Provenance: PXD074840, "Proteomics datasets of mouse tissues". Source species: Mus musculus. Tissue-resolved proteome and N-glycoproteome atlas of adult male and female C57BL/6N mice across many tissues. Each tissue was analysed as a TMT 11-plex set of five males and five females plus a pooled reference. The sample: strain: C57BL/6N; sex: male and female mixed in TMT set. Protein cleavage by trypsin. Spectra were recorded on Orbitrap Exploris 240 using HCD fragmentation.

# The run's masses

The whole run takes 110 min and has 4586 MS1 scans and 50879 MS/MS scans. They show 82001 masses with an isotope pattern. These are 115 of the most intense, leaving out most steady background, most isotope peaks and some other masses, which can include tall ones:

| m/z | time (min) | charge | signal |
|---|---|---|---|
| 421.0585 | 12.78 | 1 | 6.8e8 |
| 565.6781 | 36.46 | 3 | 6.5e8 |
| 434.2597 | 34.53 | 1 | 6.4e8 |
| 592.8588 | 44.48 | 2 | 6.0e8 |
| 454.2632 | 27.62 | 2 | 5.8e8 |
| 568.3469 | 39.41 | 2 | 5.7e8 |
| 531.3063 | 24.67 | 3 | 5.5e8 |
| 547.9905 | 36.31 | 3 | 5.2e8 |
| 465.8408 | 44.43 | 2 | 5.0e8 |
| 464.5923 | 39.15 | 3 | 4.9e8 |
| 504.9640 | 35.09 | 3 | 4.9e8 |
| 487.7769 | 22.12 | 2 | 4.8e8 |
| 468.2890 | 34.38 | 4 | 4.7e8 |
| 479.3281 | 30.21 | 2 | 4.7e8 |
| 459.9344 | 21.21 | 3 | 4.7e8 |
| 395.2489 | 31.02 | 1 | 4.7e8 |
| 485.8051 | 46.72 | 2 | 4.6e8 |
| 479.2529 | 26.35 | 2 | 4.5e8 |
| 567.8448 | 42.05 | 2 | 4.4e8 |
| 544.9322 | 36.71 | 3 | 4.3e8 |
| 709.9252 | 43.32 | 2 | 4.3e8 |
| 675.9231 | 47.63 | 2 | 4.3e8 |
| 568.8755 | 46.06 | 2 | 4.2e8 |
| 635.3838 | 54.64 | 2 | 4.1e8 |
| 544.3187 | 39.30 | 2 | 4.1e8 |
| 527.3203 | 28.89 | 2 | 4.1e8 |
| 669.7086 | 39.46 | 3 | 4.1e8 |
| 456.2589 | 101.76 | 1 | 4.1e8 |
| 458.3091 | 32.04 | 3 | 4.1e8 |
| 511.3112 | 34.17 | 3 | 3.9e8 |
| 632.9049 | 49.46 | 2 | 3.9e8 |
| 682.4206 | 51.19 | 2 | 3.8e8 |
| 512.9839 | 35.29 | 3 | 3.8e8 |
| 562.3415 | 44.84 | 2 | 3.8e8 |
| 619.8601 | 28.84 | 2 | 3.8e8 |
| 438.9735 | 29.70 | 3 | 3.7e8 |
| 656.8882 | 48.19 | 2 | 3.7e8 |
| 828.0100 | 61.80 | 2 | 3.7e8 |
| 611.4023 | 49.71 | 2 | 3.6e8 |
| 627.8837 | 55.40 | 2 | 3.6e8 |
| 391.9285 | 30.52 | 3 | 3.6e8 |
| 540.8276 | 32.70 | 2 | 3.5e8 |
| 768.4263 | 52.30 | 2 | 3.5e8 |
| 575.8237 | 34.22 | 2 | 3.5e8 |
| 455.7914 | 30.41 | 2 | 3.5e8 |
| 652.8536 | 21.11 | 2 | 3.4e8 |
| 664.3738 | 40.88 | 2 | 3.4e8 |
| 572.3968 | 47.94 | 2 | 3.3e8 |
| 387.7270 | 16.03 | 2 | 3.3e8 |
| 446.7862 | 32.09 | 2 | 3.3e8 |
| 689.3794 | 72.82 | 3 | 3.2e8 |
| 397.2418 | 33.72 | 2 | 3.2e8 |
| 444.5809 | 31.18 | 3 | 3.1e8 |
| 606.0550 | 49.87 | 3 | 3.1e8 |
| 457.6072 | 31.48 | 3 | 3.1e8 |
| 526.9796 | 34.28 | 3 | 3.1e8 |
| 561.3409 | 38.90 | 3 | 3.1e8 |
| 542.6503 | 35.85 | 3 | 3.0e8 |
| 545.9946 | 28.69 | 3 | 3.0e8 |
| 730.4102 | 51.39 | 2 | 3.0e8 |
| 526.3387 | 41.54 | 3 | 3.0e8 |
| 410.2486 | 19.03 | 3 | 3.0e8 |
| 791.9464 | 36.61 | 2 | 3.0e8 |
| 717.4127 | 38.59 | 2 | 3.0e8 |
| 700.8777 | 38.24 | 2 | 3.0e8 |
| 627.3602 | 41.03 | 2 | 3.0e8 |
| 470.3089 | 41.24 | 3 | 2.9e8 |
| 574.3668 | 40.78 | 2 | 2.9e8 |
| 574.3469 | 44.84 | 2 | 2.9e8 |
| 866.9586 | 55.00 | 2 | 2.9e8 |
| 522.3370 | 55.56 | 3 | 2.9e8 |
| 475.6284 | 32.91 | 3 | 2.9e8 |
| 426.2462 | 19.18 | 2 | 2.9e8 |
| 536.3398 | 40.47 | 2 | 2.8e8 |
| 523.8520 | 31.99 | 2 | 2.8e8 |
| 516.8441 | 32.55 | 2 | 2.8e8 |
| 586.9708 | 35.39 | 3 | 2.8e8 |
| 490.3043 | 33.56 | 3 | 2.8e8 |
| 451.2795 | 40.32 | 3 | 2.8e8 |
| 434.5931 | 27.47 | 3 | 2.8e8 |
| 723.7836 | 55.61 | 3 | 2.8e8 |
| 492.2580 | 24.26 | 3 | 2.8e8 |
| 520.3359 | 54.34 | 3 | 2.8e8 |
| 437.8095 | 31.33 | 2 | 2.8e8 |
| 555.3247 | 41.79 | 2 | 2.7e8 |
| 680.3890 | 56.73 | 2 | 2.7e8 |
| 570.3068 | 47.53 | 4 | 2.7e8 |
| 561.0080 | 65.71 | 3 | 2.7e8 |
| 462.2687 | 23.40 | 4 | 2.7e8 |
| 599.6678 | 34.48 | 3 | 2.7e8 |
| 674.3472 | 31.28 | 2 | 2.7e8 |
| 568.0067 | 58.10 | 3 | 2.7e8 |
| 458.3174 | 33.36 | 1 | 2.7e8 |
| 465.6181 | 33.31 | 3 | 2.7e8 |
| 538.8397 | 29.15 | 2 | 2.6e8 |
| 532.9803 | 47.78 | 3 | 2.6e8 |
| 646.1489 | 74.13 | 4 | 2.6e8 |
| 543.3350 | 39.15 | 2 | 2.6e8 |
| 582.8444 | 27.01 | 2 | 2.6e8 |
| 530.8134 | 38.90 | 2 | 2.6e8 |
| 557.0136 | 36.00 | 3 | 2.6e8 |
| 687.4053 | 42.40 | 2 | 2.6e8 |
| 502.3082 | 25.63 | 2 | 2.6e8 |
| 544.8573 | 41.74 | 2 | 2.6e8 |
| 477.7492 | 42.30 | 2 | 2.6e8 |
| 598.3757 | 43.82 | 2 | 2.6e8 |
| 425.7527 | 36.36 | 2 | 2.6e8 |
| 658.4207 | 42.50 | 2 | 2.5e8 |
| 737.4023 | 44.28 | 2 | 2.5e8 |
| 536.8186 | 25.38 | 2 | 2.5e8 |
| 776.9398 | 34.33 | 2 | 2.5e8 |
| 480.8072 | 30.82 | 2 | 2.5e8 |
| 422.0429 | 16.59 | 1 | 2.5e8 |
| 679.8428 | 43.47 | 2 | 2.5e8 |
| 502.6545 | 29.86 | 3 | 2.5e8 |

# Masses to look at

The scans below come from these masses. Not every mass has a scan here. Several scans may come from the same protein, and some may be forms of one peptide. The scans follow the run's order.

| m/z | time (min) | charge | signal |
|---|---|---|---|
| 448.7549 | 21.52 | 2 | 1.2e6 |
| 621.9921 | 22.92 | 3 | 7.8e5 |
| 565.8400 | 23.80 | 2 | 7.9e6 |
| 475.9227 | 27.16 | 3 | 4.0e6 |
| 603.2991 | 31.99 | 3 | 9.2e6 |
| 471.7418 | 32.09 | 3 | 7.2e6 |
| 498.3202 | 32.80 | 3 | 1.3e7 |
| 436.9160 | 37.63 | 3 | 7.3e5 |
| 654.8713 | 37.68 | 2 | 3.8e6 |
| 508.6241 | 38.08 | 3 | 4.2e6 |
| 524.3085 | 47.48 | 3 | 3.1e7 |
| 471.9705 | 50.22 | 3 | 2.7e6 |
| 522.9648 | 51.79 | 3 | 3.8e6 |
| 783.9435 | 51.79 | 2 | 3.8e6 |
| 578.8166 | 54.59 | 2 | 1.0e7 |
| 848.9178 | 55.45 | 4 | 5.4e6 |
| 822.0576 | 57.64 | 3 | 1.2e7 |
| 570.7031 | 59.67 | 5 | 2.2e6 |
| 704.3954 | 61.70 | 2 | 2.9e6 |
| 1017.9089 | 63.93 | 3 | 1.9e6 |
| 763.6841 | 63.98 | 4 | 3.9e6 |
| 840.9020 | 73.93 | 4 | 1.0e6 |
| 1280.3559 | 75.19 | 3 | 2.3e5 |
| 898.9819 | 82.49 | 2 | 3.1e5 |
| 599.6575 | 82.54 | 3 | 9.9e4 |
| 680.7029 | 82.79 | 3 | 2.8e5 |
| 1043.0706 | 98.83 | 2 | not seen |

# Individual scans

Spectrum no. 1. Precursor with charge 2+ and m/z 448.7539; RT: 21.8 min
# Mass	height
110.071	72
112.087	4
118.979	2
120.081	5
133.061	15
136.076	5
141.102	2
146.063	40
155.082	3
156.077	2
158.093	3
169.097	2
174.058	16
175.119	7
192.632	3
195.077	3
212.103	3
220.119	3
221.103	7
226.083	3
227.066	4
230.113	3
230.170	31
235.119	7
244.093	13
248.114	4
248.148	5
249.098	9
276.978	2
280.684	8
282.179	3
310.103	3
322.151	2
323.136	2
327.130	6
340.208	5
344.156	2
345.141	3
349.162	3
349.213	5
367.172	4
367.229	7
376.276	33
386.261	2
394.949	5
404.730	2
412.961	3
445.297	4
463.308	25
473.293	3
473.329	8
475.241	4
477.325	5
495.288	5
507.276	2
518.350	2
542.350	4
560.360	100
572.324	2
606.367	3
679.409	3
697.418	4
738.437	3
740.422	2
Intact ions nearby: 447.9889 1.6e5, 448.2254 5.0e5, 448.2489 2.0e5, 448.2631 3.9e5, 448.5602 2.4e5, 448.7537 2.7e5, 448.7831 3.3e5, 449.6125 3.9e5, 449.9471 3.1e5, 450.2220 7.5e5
Marked peaks: none
Sequence: unknown

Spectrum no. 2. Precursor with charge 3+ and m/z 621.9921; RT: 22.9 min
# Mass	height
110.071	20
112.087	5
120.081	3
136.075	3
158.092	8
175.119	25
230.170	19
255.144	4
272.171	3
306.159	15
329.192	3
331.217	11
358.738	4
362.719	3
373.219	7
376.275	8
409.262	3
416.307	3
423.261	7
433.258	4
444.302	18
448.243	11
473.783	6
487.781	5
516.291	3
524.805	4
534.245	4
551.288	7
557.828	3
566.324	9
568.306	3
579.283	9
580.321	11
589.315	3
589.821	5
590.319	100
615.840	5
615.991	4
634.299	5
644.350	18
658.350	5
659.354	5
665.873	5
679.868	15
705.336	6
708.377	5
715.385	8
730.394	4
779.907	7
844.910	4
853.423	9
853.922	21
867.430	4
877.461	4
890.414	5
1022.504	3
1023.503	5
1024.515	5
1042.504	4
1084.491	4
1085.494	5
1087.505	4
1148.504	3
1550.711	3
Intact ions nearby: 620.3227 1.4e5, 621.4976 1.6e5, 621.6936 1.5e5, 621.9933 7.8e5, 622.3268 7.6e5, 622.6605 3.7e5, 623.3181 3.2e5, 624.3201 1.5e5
Marked peaks: {"y1 +R": 175.119, "y2 +M": 306.159, "y6": 634.299, "y7 +A": 705.336, "y9 +GQ": 890.414, "y11 +EE": 1148.504, "b2++ +[TMT6plex]-K[TMT6plex]E": 358.738, "b3++ +E": 423.261, "b4++ +E": 487.781, "b5++ +G": 516.291, "b6++ +Q": 580.321, "b7++ +A": 615.840, "b8++ +G": 644.350, "b9++ +A": 679.868, "b10++ +A": 715.385, "b11++ +E": 779.907, "y1-NH3": 158.092, "precursor-H2O+++": 615.991, "imm R-NH3": 112.087, "whole tag": 230.170}
Sequence: [TMT6plex]-K[TMT6plex]EEEGQAGAAEMR
Certainty: confident, 99%
Also possible: none found

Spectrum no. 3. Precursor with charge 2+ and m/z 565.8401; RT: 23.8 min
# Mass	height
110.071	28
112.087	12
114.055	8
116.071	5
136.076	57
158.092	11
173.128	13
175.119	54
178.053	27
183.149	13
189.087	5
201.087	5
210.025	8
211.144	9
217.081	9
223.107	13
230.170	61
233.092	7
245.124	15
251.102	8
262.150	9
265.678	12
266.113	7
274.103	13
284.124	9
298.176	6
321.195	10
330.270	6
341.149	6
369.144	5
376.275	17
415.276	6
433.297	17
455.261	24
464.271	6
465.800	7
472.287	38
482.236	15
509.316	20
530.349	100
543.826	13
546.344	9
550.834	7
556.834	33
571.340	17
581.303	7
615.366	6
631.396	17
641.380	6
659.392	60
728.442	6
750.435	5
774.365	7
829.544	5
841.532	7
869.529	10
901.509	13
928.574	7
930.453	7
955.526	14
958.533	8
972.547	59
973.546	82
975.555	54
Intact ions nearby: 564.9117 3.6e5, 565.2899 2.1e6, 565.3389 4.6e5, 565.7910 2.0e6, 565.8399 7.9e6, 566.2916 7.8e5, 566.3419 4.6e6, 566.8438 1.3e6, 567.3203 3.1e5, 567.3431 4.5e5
Marked peaks: {"y1 +R": 175.119, "y2 +S": 262.150, "y4 +PL": 472.287, "y5 +K[TMT6plex]": 829.544, "y5++": 415.276, "y6++ +T": 465.800, "y7++ +S": 509.316, "b1 +[Acetyl]-A": 114.055, "b2 +S": 201.087, "b4 +TK[TMT6plex]": 659.392, "b6 +PL": 869.529, "y1-NH3": 158.092, "y2-NH3": 245.124, "y4-NH3": 455.261, "b3-H2O": 284.124, "b4-H2O": 641.380, "b4-H2O++": 321.195, "a4": 631.396, "a6": 841.532, "precursor-H2O++": 556.834, "PLS internal": 298.176, "STK[TMT6plex] internal": 546.344, "imm R-NH3": 112.087, "whole tag": 230.170}
Sequence: [Acetyl]-ASTK[TMT6plex]PLSR
Certainty: confident, 99%
Also possible: none found

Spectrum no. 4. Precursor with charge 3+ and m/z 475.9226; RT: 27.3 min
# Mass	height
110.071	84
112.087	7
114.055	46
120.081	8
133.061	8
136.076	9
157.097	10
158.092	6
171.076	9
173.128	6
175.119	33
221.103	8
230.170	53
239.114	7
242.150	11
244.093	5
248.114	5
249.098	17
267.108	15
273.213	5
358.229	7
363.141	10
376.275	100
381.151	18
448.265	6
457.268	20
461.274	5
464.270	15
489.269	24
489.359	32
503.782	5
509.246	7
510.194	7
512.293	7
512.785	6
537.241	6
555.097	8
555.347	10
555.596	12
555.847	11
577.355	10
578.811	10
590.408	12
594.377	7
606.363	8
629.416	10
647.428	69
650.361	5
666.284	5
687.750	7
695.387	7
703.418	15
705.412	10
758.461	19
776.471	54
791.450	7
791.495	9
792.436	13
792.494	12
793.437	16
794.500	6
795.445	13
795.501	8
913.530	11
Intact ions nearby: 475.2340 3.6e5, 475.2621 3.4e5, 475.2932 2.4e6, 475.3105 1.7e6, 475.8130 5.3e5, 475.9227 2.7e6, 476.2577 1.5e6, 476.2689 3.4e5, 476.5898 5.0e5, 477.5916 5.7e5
Marked peaks: {"y1 +K[TMT6plex]": 376.275, "y2 +I": 489.359, "y3 +T": 590.408, "y4 +G": 647.428, "y5 +E": 776.471, "y6 +H": 913.530, "y6++": 457.268, "y8++ +DQ": 578.811, "b1 +[Acetyl]-A": 114.055, "b2 +G": 171.076, "y4-H2O": 629.416, "y5-H2O": 758.461, "y6-H2O++": 448.265, "y7-H2O++": 512.293, "y7-NH3++": 512.785, "a3": 242.150, "GV internal": 157.097, "HE-CO internal": 239.114, "DQ internal": 244.093, "HE-H2O internal": 249.098, "HE internal": 267.108, "DQH internal": 381.151, "DQHE internal": 510.194, "imm H": 110.071, "whole tag": 230.170}
Sequence: [Acetyl]-AGVDQHEGTIK[TMT6plex]
Certainty: confident, 99%
Also possible: none found

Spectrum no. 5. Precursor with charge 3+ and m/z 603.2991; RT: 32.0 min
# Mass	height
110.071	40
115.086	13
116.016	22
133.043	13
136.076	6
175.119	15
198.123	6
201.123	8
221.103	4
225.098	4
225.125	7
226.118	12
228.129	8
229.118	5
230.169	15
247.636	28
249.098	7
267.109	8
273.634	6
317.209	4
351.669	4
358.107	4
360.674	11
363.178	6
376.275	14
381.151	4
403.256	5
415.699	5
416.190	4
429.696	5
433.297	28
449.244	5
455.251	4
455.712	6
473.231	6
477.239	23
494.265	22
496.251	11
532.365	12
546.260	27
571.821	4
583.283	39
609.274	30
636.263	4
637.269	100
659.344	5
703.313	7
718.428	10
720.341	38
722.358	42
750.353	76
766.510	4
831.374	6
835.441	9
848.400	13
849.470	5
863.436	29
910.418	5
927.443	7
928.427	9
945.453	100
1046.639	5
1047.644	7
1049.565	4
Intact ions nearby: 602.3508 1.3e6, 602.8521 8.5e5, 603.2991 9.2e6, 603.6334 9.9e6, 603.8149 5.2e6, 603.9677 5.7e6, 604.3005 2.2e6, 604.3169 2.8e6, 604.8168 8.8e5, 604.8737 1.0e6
Marked peaks: {"y1 +R": 175.119, "y4 +GTY": 496.251, "y5 +S": 583.283, "y6 +H": 720.341, "y6++": 360.674, "y7 +Q": 848.400, "y8 +P": 945.453, "y8++": 473.231, "b3 +[TMT6plex]-SC[Carbamidomethyl]C[Carbamidomethyl]": 637.269, "b4 +L": 750.353, "b5 +I": 863.436, "y6-NH3": 703.313, "y6-H2O++": 351.669, "y7-NH3": 831.374, "y7-H2O++": 415.699, "y7-NH3++": 416.190, "y8-H2O": 927.443, "y8-NH3": 928.427, "a3": 609.274, "a4": 722.358, "a5": 835.441, "PQ-CO internal": 198.123, "HS internal": 225.098, "PQ internal": 226.118, "PQH internal": 363.178, "imm H": 110.071, "imm C(cam)": 133.043, "imm Y": 136.076, "whole tag": 230.169}
Sequence: [TMT6plex]-SC[Carbamidomethyl]C[Carbamidomethyl]LIPQHSGTYR
Certainty: confident, 99%
Also possible: none found

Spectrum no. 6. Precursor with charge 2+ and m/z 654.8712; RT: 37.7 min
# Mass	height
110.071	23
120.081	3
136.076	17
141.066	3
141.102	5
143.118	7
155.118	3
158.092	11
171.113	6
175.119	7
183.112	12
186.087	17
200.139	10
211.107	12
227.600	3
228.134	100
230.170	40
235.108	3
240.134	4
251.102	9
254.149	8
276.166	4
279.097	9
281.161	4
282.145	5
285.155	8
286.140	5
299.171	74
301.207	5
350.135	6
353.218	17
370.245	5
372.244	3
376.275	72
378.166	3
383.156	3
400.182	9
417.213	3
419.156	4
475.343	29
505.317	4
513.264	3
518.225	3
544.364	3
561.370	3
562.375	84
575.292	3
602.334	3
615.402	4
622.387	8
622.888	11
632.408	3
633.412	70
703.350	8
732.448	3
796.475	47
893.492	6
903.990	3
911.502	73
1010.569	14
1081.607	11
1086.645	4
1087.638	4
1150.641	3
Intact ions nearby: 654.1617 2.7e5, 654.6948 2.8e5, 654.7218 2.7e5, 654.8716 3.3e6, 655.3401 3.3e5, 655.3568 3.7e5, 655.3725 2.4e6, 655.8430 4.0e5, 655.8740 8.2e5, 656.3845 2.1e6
Marked peaks: {"y1 +K[TMT6plex]": 376.275, "y2 +V": 475.343, "y3 +S": 562.375, "y4 +A": 633.412, "y5 +Y": 796.475, "y6 +D": 911.502, "y7 +V": 1010.569, "y8 +A": 1081.607, "b2 +IN": 228.134, "b3 +A": 299.171, "b5 +VD": 513.264, "y3-H2O": 544.364, "y4-H2O": 615.402, "y6-H2O": 893.492, "b2-NH3": 211.107, "b3-H2O": 281.161, "b3-NH3": 282.145, "a2": 200.139, "AV-CO internal": 143.118, "NA-CO internal": 158.092, "AV internal": 171.113, "NA internal": 186.087, "YA internal": 235.108, "DY-CO internal": 251.102, "DY internal": 279.097, "NAV internal": 285.155, "AVD internal": 286.140, "DYA internal": 350.135, "VDY internal": 378.166, "NAVD internal": 400.182, "imm Y": 136.076, "whole tag": 230.170}
Sequence: INAVDYASVK[TMT6plex]
Certainty: confident, 99%
Also possible: none found

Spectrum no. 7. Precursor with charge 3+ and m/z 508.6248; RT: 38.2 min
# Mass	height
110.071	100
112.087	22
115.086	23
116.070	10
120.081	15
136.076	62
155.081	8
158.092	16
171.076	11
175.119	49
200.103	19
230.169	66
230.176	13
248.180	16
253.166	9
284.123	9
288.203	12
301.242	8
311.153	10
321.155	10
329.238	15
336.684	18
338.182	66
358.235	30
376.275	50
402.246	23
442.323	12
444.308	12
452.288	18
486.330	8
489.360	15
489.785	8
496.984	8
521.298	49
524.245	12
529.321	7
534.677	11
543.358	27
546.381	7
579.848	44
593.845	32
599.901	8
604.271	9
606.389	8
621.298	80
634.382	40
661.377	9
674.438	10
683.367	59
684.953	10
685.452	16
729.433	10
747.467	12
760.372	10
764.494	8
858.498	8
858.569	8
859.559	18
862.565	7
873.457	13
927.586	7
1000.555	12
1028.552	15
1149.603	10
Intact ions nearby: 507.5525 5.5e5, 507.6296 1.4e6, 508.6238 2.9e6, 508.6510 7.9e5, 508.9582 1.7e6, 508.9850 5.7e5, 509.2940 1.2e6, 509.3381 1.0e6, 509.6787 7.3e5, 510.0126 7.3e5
Marked peaks: {"y1 +R": 175.119, "y2 +Y": 338.182, "y4 +GE": 524.245, "y5 +P": 621.298, "y5++": 311.153, "b1 +[TMT6plex]-Q": 358.235, "b2 +Y": 521.298, "b3 +L": 634.382, "b4 +L": 747.467, "b5++ +R": 452.288, "b7++ +PG": 529.321, "b8++ +E": 593.845, "y1-NH3": 158.092, "y2-NH3": 321.155, "y5-NH3": 604.271, "y6-NH3": 760.372, "y7-NH3": 873.457, "y9-NH3": 1149.603, "a3": 606.389, "PG internal": 155.081, "PGE internal": 284.123, "imm R-NH3": 112.087, "imm Y": 136.076, "whole tag": 230.169}
Sequence: [TMT6plex]-QYLLRPGEYR
Certainty: confident, 99%
Also possible: none found

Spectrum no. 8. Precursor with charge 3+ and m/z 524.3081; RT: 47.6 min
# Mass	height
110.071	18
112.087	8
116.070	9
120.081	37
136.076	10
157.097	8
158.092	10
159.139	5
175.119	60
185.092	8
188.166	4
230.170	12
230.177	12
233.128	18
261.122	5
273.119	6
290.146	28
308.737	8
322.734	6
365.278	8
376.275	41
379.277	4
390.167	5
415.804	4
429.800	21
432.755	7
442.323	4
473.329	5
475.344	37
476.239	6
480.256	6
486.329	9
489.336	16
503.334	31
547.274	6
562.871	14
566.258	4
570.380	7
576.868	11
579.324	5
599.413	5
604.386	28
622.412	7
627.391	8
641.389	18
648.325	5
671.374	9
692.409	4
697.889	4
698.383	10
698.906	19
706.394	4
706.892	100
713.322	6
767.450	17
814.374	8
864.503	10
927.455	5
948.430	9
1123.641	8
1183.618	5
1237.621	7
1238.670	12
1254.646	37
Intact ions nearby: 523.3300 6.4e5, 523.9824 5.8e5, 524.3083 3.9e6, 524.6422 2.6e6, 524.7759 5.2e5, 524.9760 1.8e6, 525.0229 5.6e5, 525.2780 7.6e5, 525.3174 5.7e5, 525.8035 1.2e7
Marked peaks: {"y1 +R": 175.119, "y2 +D": 290.146, "y4 +FE": 566.258, "y5 +F": 713.322, "y6 +T": 814.374, "y7 +I": 927.455, "b2++ +[TMT6plex]-GK[TMT6plex]": 322.734, "b3++ +I": 379.277, "b4++ +T": 429.800, "b5++ +F": 503.334, "b6++ +F": 576.868, "b7++ +E": 641.389, "b8++ +D": 698.906, "y1-NH3": 158.092, "y2-NH3": 273.119, "imm R-NH3": 112.087, "imm F": 120.081, "whole tag": 230.170}
Sequence: [TMT6plex]-GK[TMT6plex]ITFFEDR
Certainty: fairly confident, 90%
Also possible: none found

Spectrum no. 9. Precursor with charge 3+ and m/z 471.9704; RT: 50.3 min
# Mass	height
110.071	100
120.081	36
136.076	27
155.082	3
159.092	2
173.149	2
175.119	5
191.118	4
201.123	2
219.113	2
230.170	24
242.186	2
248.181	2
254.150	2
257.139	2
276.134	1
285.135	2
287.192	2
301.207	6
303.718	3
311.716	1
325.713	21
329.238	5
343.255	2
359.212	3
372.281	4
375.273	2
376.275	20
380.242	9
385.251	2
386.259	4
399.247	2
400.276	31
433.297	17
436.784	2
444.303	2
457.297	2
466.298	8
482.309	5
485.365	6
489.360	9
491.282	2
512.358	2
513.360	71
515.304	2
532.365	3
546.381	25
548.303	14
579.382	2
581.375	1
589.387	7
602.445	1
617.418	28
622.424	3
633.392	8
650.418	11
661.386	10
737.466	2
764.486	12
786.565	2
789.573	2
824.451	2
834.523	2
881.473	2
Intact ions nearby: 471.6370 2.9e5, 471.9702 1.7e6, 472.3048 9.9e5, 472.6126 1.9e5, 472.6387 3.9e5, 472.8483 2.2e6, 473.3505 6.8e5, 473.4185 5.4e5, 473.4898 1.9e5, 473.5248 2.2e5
Marked peaks: {"y1 +K[TMT6plex]": 376.275, "y2 +L": 489.360, "y3 +G": 546.381, "y4 +A": 617.418, "y5 +F": 764.486, "b1 +[TMT6plex]-A": 301.207, "b2 +V": 400.276, "b3 +I": 513.360, "b4 +H": 650.418, "b4++": 325.713, "b5++ +F": 399.247, "a2": 372.281, "a3": 485.365, "a4": 622.424, "precursor-NH3+++": 466.298, "FA-CO internal": 191.118, "FA internal": 219.113, "HF-CO internal": 257.139, "FAG internal": 276.134, "HF internal": 285.135, "imm H": 110.071, "imm F": 120.081, "whole tag": 230.170}
Sequence: [TMT6plex]-AVIHFAGLK[TMT6plex]
Certainty: confident, 99%
Also possible: none found

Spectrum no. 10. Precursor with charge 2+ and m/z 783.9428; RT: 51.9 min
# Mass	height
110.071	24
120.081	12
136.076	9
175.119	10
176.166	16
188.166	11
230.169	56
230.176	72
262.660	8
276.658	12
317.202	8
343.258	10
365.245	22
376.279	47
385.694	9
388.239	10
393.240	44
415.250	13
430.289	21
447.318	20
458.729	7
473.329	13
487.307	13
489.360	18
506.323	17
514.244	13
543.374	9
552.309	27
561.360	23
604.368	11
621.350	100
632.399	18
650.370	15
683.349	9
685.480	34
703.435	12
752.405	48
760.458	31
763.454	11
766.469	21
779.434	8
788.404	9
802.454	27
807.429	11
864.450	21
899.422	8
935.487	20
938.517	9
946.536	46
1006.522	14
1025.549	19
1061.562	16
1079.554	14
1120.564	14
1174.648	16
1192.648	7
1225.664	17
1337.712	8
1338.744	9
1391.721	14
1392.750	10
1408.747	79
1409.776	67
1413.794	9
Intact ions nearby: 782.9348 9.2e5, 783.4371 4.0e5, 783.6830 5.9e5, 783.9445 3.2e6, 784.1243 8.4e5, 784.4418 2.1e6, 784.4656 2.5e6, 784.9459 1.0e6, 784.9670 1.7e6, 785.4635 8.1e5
Marked peaks: {"y1 +K[TMT6plex]": 376.279, "y2 +A": 447.318, "y3 +N": 561.360, "y4 +A": 632.399, "y5 +A": 703.435, "y6 +G": 760.458, "y7 +W": 946.536, "y8 +D": 1061.562, "y9 +L": 1174.648, "b1 +[TMT6plex]-Y": 393.240, "b2 +L": 506.323, "b3 +D": 621.350, "b4 +W": 807.429, "b5 +G": 864.450, "b6 +A": 935.487, "b7 +A": 1006.522, "b8 +N": 1120.564, "y2-NH3": 430.289, "a1": 365.245, "a4": 779.434, "imm Y": 136.076, "whole tag": 230.169}
Sequence: [TMT6plex]-YLDWGAANAK[TMT6plex]
Certainty: fairly confident, 90%
Also possible: none found

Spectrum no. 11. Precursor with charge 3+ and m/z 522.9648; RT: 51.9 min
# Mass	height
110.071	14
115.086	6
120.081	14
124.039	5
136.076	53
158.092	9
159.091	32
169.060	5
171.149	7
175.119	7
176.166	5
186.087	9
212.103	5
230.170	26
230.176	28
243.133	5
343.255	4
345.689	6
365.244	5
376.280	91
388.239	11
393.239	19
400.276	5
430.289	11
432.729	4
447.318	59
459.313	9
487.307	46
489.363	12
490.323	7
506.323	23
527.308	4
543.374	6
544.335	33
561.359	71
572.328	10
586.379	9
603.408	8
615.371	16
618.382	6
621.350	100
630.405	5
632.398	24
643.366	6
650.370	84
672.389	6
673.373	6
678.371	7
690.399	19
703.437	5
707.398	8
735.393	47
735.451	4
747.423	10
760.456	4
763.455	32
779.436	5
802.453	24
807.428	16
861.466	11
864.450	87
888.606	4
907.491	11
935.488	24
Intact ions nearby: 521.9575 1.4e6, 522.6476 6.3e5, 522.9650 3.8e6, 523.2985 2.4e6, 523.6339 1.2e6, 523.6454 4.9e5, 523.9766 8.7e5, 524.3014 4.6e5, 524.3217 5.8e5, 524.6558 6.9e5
The same neutral mass as scan 10, in a different charge state and at about the same time. Shared peaks include scan 10's b5, b6, y1, y2, y3, y4, y5 and y6.
Marked peaks: {"y1 +K[TMT6plex]": 376.280, "y2 +A": 447.318, "y3 +N": 561.359, "y4 +A": 632.398, "y5 +A": 703.437, "y6 +G": 760.456, "b1 +[TMT6plex]-Y": 393.239, "b2 +L": 506.323, "b3 +D": 621.350, "b4 +W": 807.428, "b5 +G": 864.450, "b6 +A": 935.488, "y2-NH3": 430.289, "y3-NH3": 544.335, "y4-NH3": 615.371, "a1": 365.244, "a4": 779.436, "a6": 907.491, "AN-CO internal": 158.092, "AN internal": 186.087, "imm Y": 136.076, "imm W": 159.091}
Sequence: [TMT6plex]-YLDWGAANAK[TMT6plex]
Certainty: fairly confident, 90%
Also possible: none found

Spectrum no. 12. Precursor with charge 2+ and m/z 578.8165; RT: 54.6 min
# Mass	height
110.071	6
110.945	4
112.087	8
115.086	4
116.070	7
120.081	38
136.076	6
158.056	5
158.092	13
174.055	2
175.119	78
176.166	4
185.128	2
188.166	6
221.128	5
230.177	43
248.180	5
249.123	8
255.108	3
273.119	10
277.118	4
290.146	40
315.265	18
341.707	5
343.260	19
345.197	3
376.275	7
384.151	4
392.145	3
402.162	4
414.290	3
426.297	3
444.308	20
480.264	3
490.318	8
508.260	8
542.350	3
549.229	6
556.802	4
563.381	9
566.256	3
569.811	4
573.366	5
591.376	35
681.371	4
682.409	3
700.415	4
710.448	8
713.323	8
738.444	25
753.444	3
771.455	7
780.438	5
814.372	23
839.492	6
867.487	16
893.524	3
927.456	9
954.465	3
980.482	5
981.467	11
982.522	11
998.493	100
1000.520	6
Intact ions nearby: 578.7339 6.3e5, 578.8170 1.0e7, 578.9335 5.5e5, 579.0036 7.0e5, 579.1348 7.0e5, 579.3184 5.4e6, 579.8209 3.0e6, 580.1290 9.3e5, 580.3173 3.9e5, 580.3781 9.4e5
Compared with scan 8, this peptide measures about 414.28 Da lighter. Shared peaks include scan 8's y1, y2, y4, y5 and y6.
Marked peaks: {"y1 +R": 175.119, "y2 +D": 290.146, "y4 +FE": 566.256, "y5 +F": 713.323, "y6 +T": 814.372, "b1 +[TMT6plex]-I": 343.260, "b2 +T": 444.308, "b3 +F": 591.376, "b4 +F": 738.444, "b5 +E": 867.487, "b6 +D": 982.522, "y1-NH3": 158.092, "y2-NH3": 273.119, "y3-NH3": 402.162, "y4-NH3": 549.229, "b2-H2O": 426.297, "b3-H2O": 573.366, "a1": 315.265, "a3": 563.381, "a4": 710.448, "a5": 839.492, "precursor-H2O++": 569.811, "TF-CO internal": 221.128, "TF internal": 249.123, "FE internal": 277.118, "FED internal": 392.145, "imm R-NH3": 112.087, "imm F": 120.081}
Sequence: [TMT6plex]-ITFFEDR
Certainty: fairly confident, 90%
Also possible: none found

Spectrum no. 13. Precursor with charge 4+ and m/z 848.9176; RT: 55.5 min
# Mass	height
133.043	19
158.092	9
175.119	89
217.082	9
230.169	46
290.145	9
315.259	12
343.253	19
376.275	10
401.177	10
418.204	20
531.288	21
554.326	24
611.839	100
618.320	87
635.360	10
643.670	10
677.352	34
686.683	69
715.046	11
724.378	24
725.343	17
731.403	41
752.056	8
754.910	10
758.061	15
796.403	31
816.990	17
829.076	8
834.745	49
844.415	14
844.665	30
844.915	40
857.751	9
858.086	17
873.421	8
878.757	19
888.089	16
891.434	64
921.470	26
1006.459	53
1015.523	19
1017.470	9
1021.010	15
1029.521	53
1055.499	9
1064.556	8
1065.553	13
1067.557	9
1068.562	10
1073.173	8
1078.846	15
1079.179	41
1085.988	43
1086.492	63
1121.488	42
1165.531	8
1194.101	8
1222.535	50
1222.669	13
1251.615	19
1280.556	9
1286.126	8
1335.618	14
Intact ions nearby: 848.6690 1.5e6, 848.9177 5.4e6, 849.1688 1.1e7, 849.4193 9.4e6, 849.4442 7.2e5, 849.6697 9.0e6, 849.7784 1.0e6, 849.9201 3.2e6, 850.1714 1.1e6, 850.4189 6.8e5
Marked peaks: {"y1 +R": 175.119, "y2 +D": 290.145, "y3 +Q": 418.204, "y4 +L": 531.288, "y5 +S": 618.320, "y6 +L": 731.403, "y7 +C[Carbamidomethyl]": 891.434, "y8 +D": 1006.459, "y9 +D": 1121.488, "y10 +T": 1222.535, "y11 +I": 1335.618, "y18++": 1085.988, "y23+++": 1017.470, "b1 +[TMT6plex]-I": 343.253, "b3 +YE": 635.360, "b5++ +K[TMT6plex]D": 554.326, "b6 +D": 1222.669, "b6++": 611.839, "b12+++": 643.670, "b13++ +E": 1029.521, "b13+++": 686.683, "b14+++ +I": 724.378, "b15+++ +T": 758.061, "b16++ +D": 1194.101, "b16+++": 796.403, "b17++ +D": 1251.615, "b17+++": 834.745, "b18+++ +C[Carbamidomethyl]": 888.089, "y1-NH3": 158.092, "y3-NH3": 401.177, "y7-H2O": 873.421, "b8-NH3++": 754.910, "b13-NH3++": 1021.010, "a1": 315.259, "precursor-H2O++++": 844.415, "precursor-NH3++++": 844.665, "SE internal": 217.082, "imm C(cam)": 133.043, "whole tag": 230.169, "precursor-NH3++++ isotope": 844.915, "y18++ isotope": 1086.492}
Sequence: [TMT6plex]-IYEK[TMT6plex]DDFRGQMSEITDDC[Carbamidomethyl]LSLQDR
Certainty: confident, 99%
Also possible: none found

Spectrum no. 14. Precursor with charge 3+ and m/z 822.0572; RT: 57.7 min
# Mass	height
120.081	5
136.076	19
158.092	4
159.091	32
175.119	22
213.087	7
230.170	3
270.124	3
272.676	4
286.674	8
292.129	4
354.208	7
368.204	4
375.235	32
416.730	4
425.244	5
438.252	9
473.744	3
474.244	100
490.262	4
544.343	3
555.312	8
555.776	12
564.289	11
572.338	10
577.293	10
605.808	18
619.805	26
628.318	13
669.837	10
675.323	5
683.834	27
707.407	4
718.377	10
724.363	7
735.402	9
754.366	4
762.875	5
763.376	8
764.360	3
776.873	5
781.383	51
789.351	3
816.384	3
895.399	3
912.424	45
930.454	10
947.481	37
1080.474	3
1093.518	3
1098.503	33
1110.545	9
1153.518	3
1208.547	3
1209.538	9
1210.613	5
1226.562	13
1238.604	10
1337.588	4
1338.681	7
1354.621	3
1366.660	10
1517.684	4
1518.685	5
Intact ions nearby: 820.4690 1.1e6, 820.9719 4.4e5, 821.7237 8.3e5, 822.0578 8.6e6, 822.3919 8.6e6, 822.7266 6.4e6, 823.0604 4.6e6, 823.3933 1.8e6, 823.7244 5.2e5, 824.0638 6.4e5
Marked peaks: {"y1 +R": 175.119, "y3 +SI": 375.235, "y4 +D": 490.262, "y5 +S": 577.293, "y6 +F": 724.363, "y7 +G": 781.383, "y8 +M": 912.424, "y9 +W": 1098.503, "y10 +Q": 1226.562, "y11 +Q": 1354.621, "y12 +Y": 1517.684, "b3 +[TMT6plex]-RGE": 572.338, "b3++": 286.674, "b4 +Y": 735.402, "b4++": 368.204, "b5++ +P": 416.730, "b6 +D": 947.481, "b6++": 474.244, "b7 +Y": 1110.545, "b7++": 555.776, "b8 +Q": 1238.604, "b8++": 619.805, "b9 +Q": 1366.660, "b9++": 683.834, "b10++ +W": 776.873, "y1-NH3": 158.092, "y7-H2O": 763.376, "y7-NH3": 764.360, "y8-NH3": 895.399, "y10-H2O": 1208.547, "y10-NH3": 1209.538, "y11-NH3": 1337.588, "b3-NH3": 555.312, "b4-NH3": 718.377, "b6-NH3": 930.454, "b7-NH3": 1093.518, "b9-NH3++": 675.323, "a3": 544.343, "a4": 707.407, "a8": 1210.613, "precursor-NH3+++": 816.384, "PD internal": 213.087, "YQ internal": 292.129, "imm F": 120.081, "imm Y": 136.076, "imm W": 159.091, "whole tag": 230.170, "y12 isotope": 1518.685}
Sequence: [TMT6plex]-RGEYPDYQQWMGFSDSIR
Certainty: confident, 99%
Also possible: none found

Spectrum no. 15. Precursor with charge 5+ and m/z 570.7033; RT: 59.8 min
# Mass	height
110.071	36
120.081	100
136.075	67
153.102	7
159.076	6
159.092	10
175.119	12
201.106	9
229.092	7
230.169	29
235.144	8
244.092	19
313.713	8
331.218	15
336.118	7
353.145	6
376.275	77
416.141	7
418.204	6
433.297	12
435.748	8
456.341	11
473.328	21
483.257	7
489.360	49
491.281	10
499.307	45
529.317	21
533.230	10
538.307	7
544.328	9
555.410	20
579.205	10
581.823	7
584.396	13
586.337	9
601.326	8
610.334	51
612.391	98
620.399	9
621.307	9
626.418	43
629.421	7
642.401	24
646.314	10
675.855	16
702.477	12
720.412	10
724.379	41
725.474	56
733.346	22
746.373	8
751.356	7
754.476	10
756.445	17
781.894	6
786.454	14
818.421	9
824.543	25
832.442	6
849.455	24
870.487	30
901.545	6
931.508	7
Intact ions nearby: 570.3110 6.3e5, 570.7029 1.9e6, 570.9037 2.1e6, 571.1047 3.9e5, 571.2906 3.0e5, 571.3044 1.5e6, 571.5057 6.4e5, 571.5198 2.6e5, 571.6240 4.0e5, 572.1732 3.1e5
Marked peaks: {"y1 +K[TMT6plex]": 376.275, "y2 +L": 489.360, "y3 +H": 626.418, "y3++": 313.713, "y4 +Q": 754.476, "y5 +F": 901.545, "y7++ +SS": 538.307, "y8++ +S": 581.823, "y9++ +G": 610.334, "y10++ +M": 675.855, "y11++ +P": 724.379, "y11+++": 483.257, "y12++ +D": 781.894, "b1 +[TMT6plex]-T": 331.218, "b3 +PA": 499.307, "b4 +L": 612.391, "b5 +I": 725.474, "b6 +V": 824.543, "y9-H2O++": 601.326, "a4": 584.396, "DQ internal": 244.092, "YGD internal": 336.118, "GDQD internal": 416.141, "imm H": 110.071, "imm F": 120.081, "imm Y": 136.075, "whole tag": 230.169}
Sequence: [TMT6plex]-TPALIVYGDQDPMGSSSFQHLK[TMT6plex]
Certainty: confident, 99%
Also possible: none found

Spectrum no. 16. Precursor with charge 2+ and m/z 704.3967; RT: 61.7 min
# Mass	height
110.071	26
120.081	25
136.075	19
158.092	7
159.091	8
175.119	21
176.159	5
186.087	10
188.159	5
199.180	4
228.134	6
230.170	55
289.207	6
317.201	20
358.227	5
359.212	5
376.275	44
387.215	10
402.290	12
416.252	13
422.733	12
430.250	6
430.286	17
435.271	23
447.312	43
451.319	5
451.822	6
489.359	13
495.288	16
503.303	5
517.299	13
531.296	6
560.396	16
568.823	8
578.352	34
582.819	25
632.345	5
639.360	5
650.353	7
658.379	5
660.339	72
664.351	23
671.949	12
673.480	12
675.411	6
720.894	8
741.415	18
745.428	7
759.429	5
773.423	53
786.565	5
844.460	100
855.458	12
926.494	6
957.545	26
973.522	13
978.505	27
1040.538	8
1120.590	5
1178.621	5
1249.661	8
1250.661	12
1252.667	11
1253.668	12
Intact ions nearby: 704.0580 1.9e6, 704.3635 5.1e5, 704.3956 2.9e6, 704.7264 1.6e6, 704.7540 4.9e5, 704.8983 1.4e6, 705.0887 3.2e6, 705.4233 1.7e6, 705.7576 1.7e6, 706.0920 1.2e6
Marked peaks: {"y1 +R": 175.119, "y3 +FI": 435.271, "y8": 978.505, "b1 +[TMT6plex]-S": 317.201, "b2 +I": 430.286, "b4 +PM": 658.379, "b5 +T": 759.429, "b7 +VD": 973.522, "b8 +F": 1120.590, "y1-NH3": 158.092, "y5-NH3": 632.345, "b5-H2O": 741.415, "a1": 289.207, "a2": 402.290, "imm F": 120.081, "whole tag": 230.170}
Sequence: [TMT6plex]-SIPMTVDFIR
Certainty: confident, 99%
Also possible: none found

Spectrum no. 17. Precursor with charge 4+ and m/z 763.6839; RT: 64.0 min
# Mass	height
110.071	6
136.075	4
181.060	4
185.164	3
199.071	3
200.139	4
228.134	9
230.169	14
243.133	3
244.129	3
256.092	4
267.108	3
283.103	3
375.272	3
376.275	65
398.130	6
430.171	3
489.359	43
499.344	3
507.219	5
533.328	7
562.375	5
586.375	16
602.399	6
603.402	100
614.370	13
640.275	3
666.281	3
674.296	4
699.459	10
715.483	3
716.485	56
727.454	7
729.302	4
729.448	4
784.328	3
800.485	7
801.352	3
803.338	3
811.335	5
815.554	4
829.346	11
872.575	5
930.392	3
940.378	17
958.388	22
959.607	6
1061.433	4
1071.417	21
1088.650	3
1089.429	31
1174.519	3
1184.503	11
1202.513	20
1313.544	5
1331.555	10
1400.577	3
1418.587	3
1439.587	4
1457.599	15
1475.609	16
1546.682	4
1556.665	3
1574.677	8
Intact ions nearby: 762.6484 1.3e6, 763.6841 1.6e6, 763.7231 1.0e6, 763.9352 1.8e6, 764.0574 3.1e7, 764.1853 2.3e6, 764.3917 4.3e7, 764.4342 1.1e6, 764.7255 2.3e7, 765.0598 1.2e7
Marked peaks: {"y1 +K[TMT6plex]": 376.275, "y3 +SV": 562.375, "b3 +[TMT6plex]-GFV": 533.328, "b5 +PV": 729.448, "b6 +A": 800.485, "imm Y": 136.075, "whole tag": 230.169}
Sequence: [TMT6plex]-GFVPVAPIC[Carbamidomethyl]TDK[TMT6plex]INAVDYASVK[TMT6plex]
Certainty: tentative, 60%
Also possible: none found

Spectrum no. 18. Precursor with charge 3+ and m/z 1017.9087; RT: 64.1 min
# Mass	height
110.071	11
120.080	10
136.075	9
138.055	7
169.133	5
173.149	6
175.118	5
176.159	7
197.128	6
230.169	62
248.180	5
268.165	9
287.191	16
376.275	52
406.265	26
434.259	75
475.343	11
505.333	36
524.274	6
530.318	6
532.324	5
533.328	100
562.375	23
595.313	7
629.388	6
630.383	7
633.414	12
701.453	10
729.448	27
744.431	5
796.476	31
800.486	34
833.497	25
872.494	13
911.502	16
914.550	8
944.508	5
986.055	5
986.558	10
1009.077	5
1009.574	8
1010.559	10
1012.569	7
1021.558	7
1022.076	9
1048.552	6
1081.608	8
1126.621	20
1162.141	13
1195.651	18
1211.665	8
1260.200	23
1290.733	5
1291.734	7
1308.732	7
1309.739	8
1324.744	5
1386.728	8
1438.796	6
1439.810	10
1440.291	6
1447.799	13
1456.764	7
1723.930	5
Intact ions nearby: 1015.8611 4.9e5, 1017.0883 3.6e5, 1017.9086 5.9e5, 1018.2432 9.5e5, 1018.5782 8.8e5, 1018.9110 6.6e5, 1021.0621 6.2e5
Compared with scan 6, this peptide measures about 1742.98 Da heavier. Shared peaks include that scan's y1, y2, y3, y4, y5, y6 and y8.
Marked peaks: {"y1 +K[TMT6plex]": 376.275, "y2 +V": 475.343, "y3 +S": 562.375, "y4 +A": 633.414, "y5 +Y": 796.476, "y6 +D": 911.502, "y8 +AV": 1081.608, "y9 +N": 1195.651, "y10 +I": 1308.732, "y11++ +K[TMT6plex]": 833.497, "y14++ +C[Carbamidomethyl]TD": 1021.558, "y16++ +PI": 1126.621, "y17++ +A": 1162.141, "y18++ +V": 1211.665, "y19++ +P": 1260.200, "y20++ +V": 1309.739, "b1 +[TMT6plex]-G": 287.191, "b2 +F": 434.259, "b3 +V": 533.328, "b4 +P": 630.383, "b5 +V": 729.448, "b6 +A": 800.486, "b11": 1386.728, "b12++ +K[TMT6plex]": 872.494, "b14++ +IN": 986.055, "y10-H2O": 1290.733, "b15-H2O++": 1012.569, "a2": 406.265, "a3": 505.333, "a5": 701.453, "VP-CO internal": 169.133, "VP internal": 197.128, "PVA internal": 268.165, "PIC[Carbamidomethyl]TDK[TMT6plex] internal": 944.508, "imm F": 120.080, "imm Y": 136.075, "whole tag": 230.169, "b14++ isotope": 986.558, "y10-H2O isotope": 1291.734}
Sequence: [TMT6plex]-GFVPVAPIC[Carbamidomethyl]TDK[TMT6plex]INAVDYASVK[TMT6plex]
Certainty: confident, 99%
Also possible: none found

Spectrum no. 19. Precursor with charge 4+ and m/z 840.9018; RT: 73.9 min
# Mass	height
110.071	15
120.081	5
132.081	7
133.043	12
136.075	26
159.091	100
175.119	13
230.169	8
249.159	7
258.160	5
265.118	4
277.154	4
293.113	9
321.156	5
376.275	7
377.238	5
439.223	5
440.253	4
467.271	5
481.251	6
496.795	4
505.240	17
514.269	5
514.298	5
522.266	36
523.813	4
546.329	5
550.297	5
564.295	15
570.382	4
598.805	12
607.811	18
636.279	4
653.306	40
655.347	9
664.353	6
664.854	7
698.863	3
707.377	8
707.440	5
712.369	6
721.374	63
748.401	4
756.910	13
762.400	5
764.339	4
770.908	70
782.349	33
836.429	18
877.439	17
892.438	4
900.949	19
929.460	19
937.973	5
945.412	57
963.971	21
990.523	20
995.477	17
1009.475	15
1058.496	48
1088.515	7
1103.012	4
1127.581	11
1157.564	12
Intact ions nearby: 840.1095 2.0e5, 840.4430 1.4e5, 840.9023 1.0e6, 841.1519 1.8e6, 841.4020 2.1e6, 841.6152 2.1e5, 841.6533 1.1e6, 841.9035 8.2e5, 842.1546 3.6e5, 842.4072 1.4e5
Marked peaks: {"y1 +R": 175.119, "y4 +PSY": 522.266, "y5 +M": 653.306, "y6 +E": 782.349, "y7 +Y": 945.412, "y8 +L": 1058.496, "y9 +V": 1157.564, "b1 +[TMT6plex]-F": 377.238, "b2 +H": 514.298, "b4 +FS": 748.401, "b5 +E": 877.439, "b5++": 439.223, "b6 +I": 990.523, "b7 +H": 1127.581, "b7++": 564.295, "b8++ +S": 607.811, "b9++ +L": 664.353, "b10++ +N": 721.374, "b10+++": 481.251, "b11++ +V": 770.908, "b11+++": 514.269, "b12++ +M": 836.429, "b13++ +E": 900.949, "b14++ +G": 929.460, "b15++ +C[Carbamidomethyl]": 1009.475, "y2-NH3": 321.156, "y4-NH3": 505.240, "y5-NH3": 636.279, "y6-H2O": 764.339, "b8-H2O++": 598.805, "b9-H2O++": 655.347, "b10-H2O++": 712.369, "b11-NH3++": 762.400, "b13-NH3++": 892.438, "LY-CO internal": 249.159, "YE-CO internal": 265.118, "LY internal": 277.154, "YE internal": 293.113, "imm H": 110.071, "imm F": 120.081, "imm C(cam)": 133.043, "imm Y": 136.075, "imm W": 159.091, "whole tag": 230.169, "b9++ isotope": 664.854}
Sequence: [TMT6plex]-FHFSEIHSLNVMEGC[Carbamidomethyl]WVLYEMPSYR
Certainty: confident, 99%
Also possible: none found

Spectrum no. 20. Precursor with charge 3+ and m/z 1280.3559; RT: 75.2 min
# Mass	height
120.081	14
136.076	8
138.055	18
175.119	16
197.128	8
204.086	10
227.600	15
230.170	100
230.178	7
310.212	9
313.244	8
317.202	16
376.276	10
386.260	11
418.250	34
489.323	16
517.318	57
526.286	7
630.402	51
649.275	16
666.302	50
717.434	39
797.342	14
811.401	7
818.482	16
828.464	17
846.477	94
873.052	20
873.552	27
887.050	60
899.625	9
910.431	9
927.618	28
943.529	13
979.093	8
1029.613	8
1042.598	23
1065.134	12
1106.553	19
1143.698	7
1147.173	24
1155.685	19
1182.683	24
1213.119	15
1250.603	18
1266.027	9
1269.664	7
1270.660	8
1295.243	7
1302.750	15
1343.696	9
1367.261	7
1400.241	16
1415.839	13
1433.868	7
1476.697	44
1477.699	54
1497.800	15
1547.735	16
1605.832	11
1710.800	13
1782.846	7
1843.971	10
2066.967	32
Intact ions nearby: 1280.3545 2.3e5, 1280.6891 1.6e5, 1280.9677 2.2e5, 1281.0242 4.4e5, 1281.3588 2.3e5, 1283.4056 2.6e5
Marked peaks: {"y1 +R": 175.119, "y5": 666.302, "y6 +M": 797.342, "y7 +L": 910.431, "y9 +PV": 1106.553, "y11 +GS": 1250.603, "y13 +PE": 1476.697, "y14 +A": 1547.735, "y15 +Y": 1710.800, "y19": 2066.967, "b1 +[TMT6plex]-S": 317.202, "b2 +T": 418.250, "b3 +V": 517.318, "b4 +L": 630.402, "b5 +S": 717.434, "b6 +E": 846.477, "b7 +P": 943.529, "b8 +V": 1042.598, "b9 +L": 1155.685, "b10 +F": 1302.750, "b11 +L": 1415.839, "b12++ +K[TMT6plex]": 887.050, "b14++ +PS": 979.093, "b15++ +T": 1029.613, "b16++ +A": 1065.134, "b20++": 1295.243, "b22++ +GS": 1367.261, "y5-NH3": 649.275, "b6-H2O": 828.464, "a3": 489.323, "a6": 818.482, "PV internal": 197.128, "PVL internal": 310.212, "PVLFLK[TMT6plex] internal": 927.618, "imm F": 120.081, "imm Y": 136.076, "whole tag": 230.170, "y13 isotope": 1477.699}
Sequence: [TMT6plex]-STVLSEPVLFLK[TMT6plex]PSTAYAPEGSPVLMPAYC[Carbamidomethyl]R
Certainty: confident, 99%
Also possible: none found

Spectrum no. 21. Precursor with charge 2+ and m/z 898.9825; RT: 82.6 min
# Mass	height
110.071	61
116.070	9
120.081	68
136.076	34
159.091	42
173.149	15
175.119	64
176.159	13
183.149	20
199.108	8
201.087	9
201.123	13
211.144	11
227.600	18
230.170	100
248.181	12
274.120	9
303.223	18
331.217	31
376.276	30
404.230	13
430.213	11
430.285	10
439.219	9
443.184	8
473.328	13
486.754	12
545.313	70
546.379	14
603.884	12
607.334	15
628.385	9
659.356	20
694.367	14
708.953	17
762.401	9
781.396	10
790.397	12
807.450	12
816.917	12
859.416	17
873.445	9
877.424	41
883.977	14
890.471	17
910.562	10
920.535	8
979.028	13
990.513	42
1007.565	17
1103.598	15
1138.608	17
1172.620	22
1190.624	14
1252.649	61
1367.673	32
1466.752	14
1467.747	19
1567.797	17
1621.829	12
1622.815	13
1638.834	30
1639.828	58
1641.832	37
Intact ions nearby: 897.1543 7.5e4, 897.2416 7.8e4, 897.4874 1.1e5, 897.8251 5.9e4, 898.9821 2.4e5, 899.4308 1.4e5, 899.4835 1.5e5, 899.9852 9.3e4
Marked peaks: {"y1 +R": 175.119, "y4 +WFV": 607.334, "y5 +S": 694.367, "y6 +I": 807.450, "y6++": 404.230, "y7 +I": 920.535, "y8 +S": 1007.565, "y9 +M": 1138.608, "y10 +N": 1252.649, "y11 +D": 1367.673, "y12 +V": 1466.752, "b1 +[TMT6plex]-T": 331.217, "b2 +V": 430.285, "b3 +D": 545.313, "b4 +N": 659.356, "b5 +M": 790.397, "b6 +S": 877.424, "b7 +I": 990.513, "b8 +I": 1103.598, "b9 +S": 1190.624, "b6-H2O": 859.416, "b9-H2O": 1172.620, "a1": 303.223, "a5": 762.401, "precursor-NH3++": 890.471, "SI internal": 201.123, "SW internal": 274.120, "imm F": 120.081, "imm W": 159.091, "whole tag": 230.170, "y12 isotope": 1467.747}
Sequence: [TMT6plex]-TVDNMSIISWFVR
Certainty: confident, 99%
Also possible: none found

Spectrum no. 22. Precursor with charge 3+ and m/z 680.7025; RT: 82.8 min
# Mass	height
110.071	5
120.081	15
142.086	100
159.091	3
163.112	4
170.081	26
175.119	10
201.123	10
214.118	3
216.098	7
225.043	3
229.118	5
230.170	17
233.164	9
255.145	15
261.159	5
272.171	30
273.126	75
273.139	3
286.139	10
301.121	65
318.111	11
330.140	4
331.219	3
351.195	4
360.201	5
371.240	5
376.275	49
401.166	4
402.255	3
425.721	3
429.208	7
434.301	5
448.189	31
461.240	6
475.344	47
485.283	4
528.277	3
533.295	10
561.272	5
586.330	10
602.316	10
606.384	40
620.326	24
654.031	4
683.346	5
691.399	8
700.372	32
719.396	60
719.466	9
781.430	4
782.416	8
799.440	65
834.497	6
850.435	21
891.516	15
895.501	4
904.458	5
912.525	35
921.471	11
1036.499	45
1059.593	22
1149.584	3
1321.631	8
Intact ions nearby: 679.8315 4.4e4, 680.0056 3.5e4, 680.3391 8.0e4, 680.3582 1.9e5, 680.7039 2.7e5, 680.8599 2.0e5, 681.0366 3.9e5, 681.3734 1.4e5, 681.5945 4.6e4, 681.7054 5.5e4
Marked peaks: {"y1 +K[TMT6plex]": 376.275, "y2 +V": 475.344, "y3 +M": 606.384, "y4 +L": 719.466, "y5 +D": 834.497, "y6 +G": 891.516, "b1 +[TMT6plex]-T": 331.219, "b2 +A": 402.255, "b3 +M": 533.295, "b4 +S": 620.326, "b5 +V": 719.396, "b6 +M": 850.435, "b7 +A": 921.471, "b8 +D": 1036.499, "b9 +L": 1149.584, "b11 +GD": 1321.631, "b4-H2O": 602.316, "a5": 691.399, "DLG internal": 286.139, "MAD internal": 318.111, "DLGD internal": 401.166, "whole tag": 230.170}
Sequence: [TMT6plex]-TAMSVMADLGDLMVK[TMT6plex]
Certainty: confident, 99%
Also possible: none found

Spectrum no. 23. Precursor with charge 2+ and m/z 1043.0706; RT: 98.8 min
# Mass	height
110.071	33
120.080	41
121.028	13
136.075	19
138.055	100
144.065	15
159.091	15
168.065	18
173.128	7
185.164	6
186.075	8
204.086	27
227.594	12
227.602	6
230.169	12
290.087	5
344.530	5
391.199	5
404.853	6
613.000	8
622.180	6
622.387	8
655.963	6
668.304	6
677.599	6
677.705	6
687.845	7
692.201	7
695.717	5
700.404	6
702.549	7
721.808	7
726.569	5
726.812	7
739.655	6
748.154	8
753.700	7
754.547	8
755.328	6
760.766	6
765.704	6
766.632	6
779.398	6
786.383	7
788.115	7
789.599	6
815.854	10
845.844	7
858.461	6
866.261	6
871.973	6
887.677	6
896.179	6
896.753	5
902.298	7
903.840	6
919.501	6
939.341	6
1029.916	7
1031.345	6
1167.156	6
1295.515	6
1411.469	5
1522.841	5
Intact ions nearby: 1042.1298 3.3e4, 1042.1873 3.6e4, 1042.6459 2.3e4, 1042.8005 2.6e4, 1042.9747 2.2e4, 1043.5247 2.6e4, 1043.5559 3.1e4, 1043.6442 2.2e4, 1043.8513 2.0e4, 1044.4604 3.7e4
Marked peaks: none
Sequence: unassigned

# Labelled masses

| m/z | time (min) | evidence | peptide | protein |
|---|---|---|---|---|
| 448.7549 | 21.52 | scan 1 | unlabelled | - |
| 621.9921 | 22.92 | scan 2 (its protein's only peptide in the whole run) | [TMT6plex]-K[TMT6plex]EEEGQAGAAEMR | Cdk5rap3 (rests on one peptide) |
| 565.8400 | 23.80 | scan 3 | [Acetyl]-ASTK[TMT6plex]PLSR | Fahd1 |
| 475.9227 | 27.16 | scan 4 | [Acetyl]-AGVDQHEGTIK[TMT6plex] | a variant or close relative of Abhd14b |
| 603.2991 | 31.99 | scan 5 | [TMT6plex]-SC[Carbamidomethyl]C[Carbamidomethyl]LIPQHSGTYR | Crygb |
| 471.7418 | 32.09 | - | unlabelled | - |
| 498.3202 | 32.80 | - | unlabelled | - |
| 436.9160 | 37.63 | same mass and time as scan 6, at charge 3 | INAVDYASVK[TMT6plex] | Abhd14b |
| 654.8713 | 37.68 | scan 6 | INAVDYASVK[TMT6plex] | Abhd14b |
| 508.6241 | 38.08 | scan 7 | [TMT6plex]-QYLLRPGEYR | Crygb (or a close relative) |
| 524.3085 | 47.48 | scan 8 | [TMT6plex]-GK[TMT6plex]ITFFEDR | Crygb (or a close relative) |
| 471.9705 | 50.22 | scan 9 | [TMT6plex]-AVIHFAGLK[TMT6plex] | Gale |
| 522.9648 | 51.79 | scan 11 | [TMT6plex]-YLDWGAANAK[TMT6plex] | Crygb |
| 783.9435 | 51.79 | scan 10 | [TMT6plex]-YLDWGAANAK[TMT6plex] | Crygb |
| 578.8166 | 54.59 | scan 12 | [TMT6plex]-ITFFEDR | Crygb (or a close relative) |
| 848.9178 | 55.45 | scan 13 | [TMT6plex]-IYEK[TMT6plex]DDFRGQMSEITDDC[Carbamidomethyl]LSLQDR | Crygb |
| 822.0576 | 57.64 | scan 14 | [TMT6plex]-RGEYPDYQQWMGFSDSIR | Crygb (or a close relative) |
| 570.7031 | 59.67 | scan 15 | [TMT6plex]-TPALIVYGDQDPMGSSSFQHLK[TMT6plex] | Abhd14b |
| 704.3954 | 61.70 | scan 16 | [TMT6plex]-SIPMTVDFIR | Hprt1 |
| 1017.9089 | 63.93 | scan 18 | [TMT6plex]-GFVPVAPIC[Carbamidomethyl]TDK[TMT6plex]INAVDYASVK[TMT6plex] | Abhd14b |
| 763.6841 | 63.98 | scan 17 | [TMT6plex]-GFVPVAPIC[Carbamidomethyl]TDK[TMT6plex]INAVDYASVK[TMT6plex] (uncertain) | Abhd14b, if the peptide is right |
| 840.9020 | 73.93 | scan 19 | [TMT6plex]-FHFSEIHSLNVMEGC[Carbamidomethyl]WVLYEMPSYR | Crygb |
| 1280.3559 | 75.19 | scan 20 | [TMT6plex]-STVLSEPVLFLK[TMT6plex]PSTAYAPEGSPVLMPAYC[Carbamidomethyl]R | Fahd1 |
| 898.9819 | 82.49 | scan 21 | [TMT6plex]-TVDNMSIISWFVR | Agpat2 |
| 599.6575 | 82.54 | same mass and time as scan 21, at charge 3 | [TMT6plex]-TVDNMSIISWFVR | Agpat2 |
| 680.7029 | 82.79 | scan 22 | [TMT6plex]-TAMSVMADLGDLMVK[TMT6plex] | Agpat2 |
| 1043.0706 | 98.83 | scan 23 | unlabelled | - |

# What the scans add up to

- Scans 3 and 20: 2 peptides of Oxaloacetate tautomerase FAHD1, mitochondrial (Fahd1, Q8R0F8). These scans cover residues 2-9 and 33-63 of its 221 residues.
- Scans 4, 6, 15 and 18: 4 peptides of Putative protein-lysine deacylase ABHD14B (Abhd14b, Q8VCR7) or of its close relatives. Scan 17 may belong here too.
- Scans 5, 7, 8, 10, 11, 12, 13, 14 and 19: 8 peptides of Gamma-crystallin B (Crygb, P04344). These scans cover residues 2-10, 60-90, 93-141, 144-153 and 155-164 of its 175 residues. 4 of the peptides could also come from a close relative.
- Scans 21 and 22: 2 peptides of 1-acyl-sn-glycerol-3-phosphate acyltransferase beta (Agpat2, Q8K3K7). These scans cover residues 56-68 and 148-162 of its 278 residues.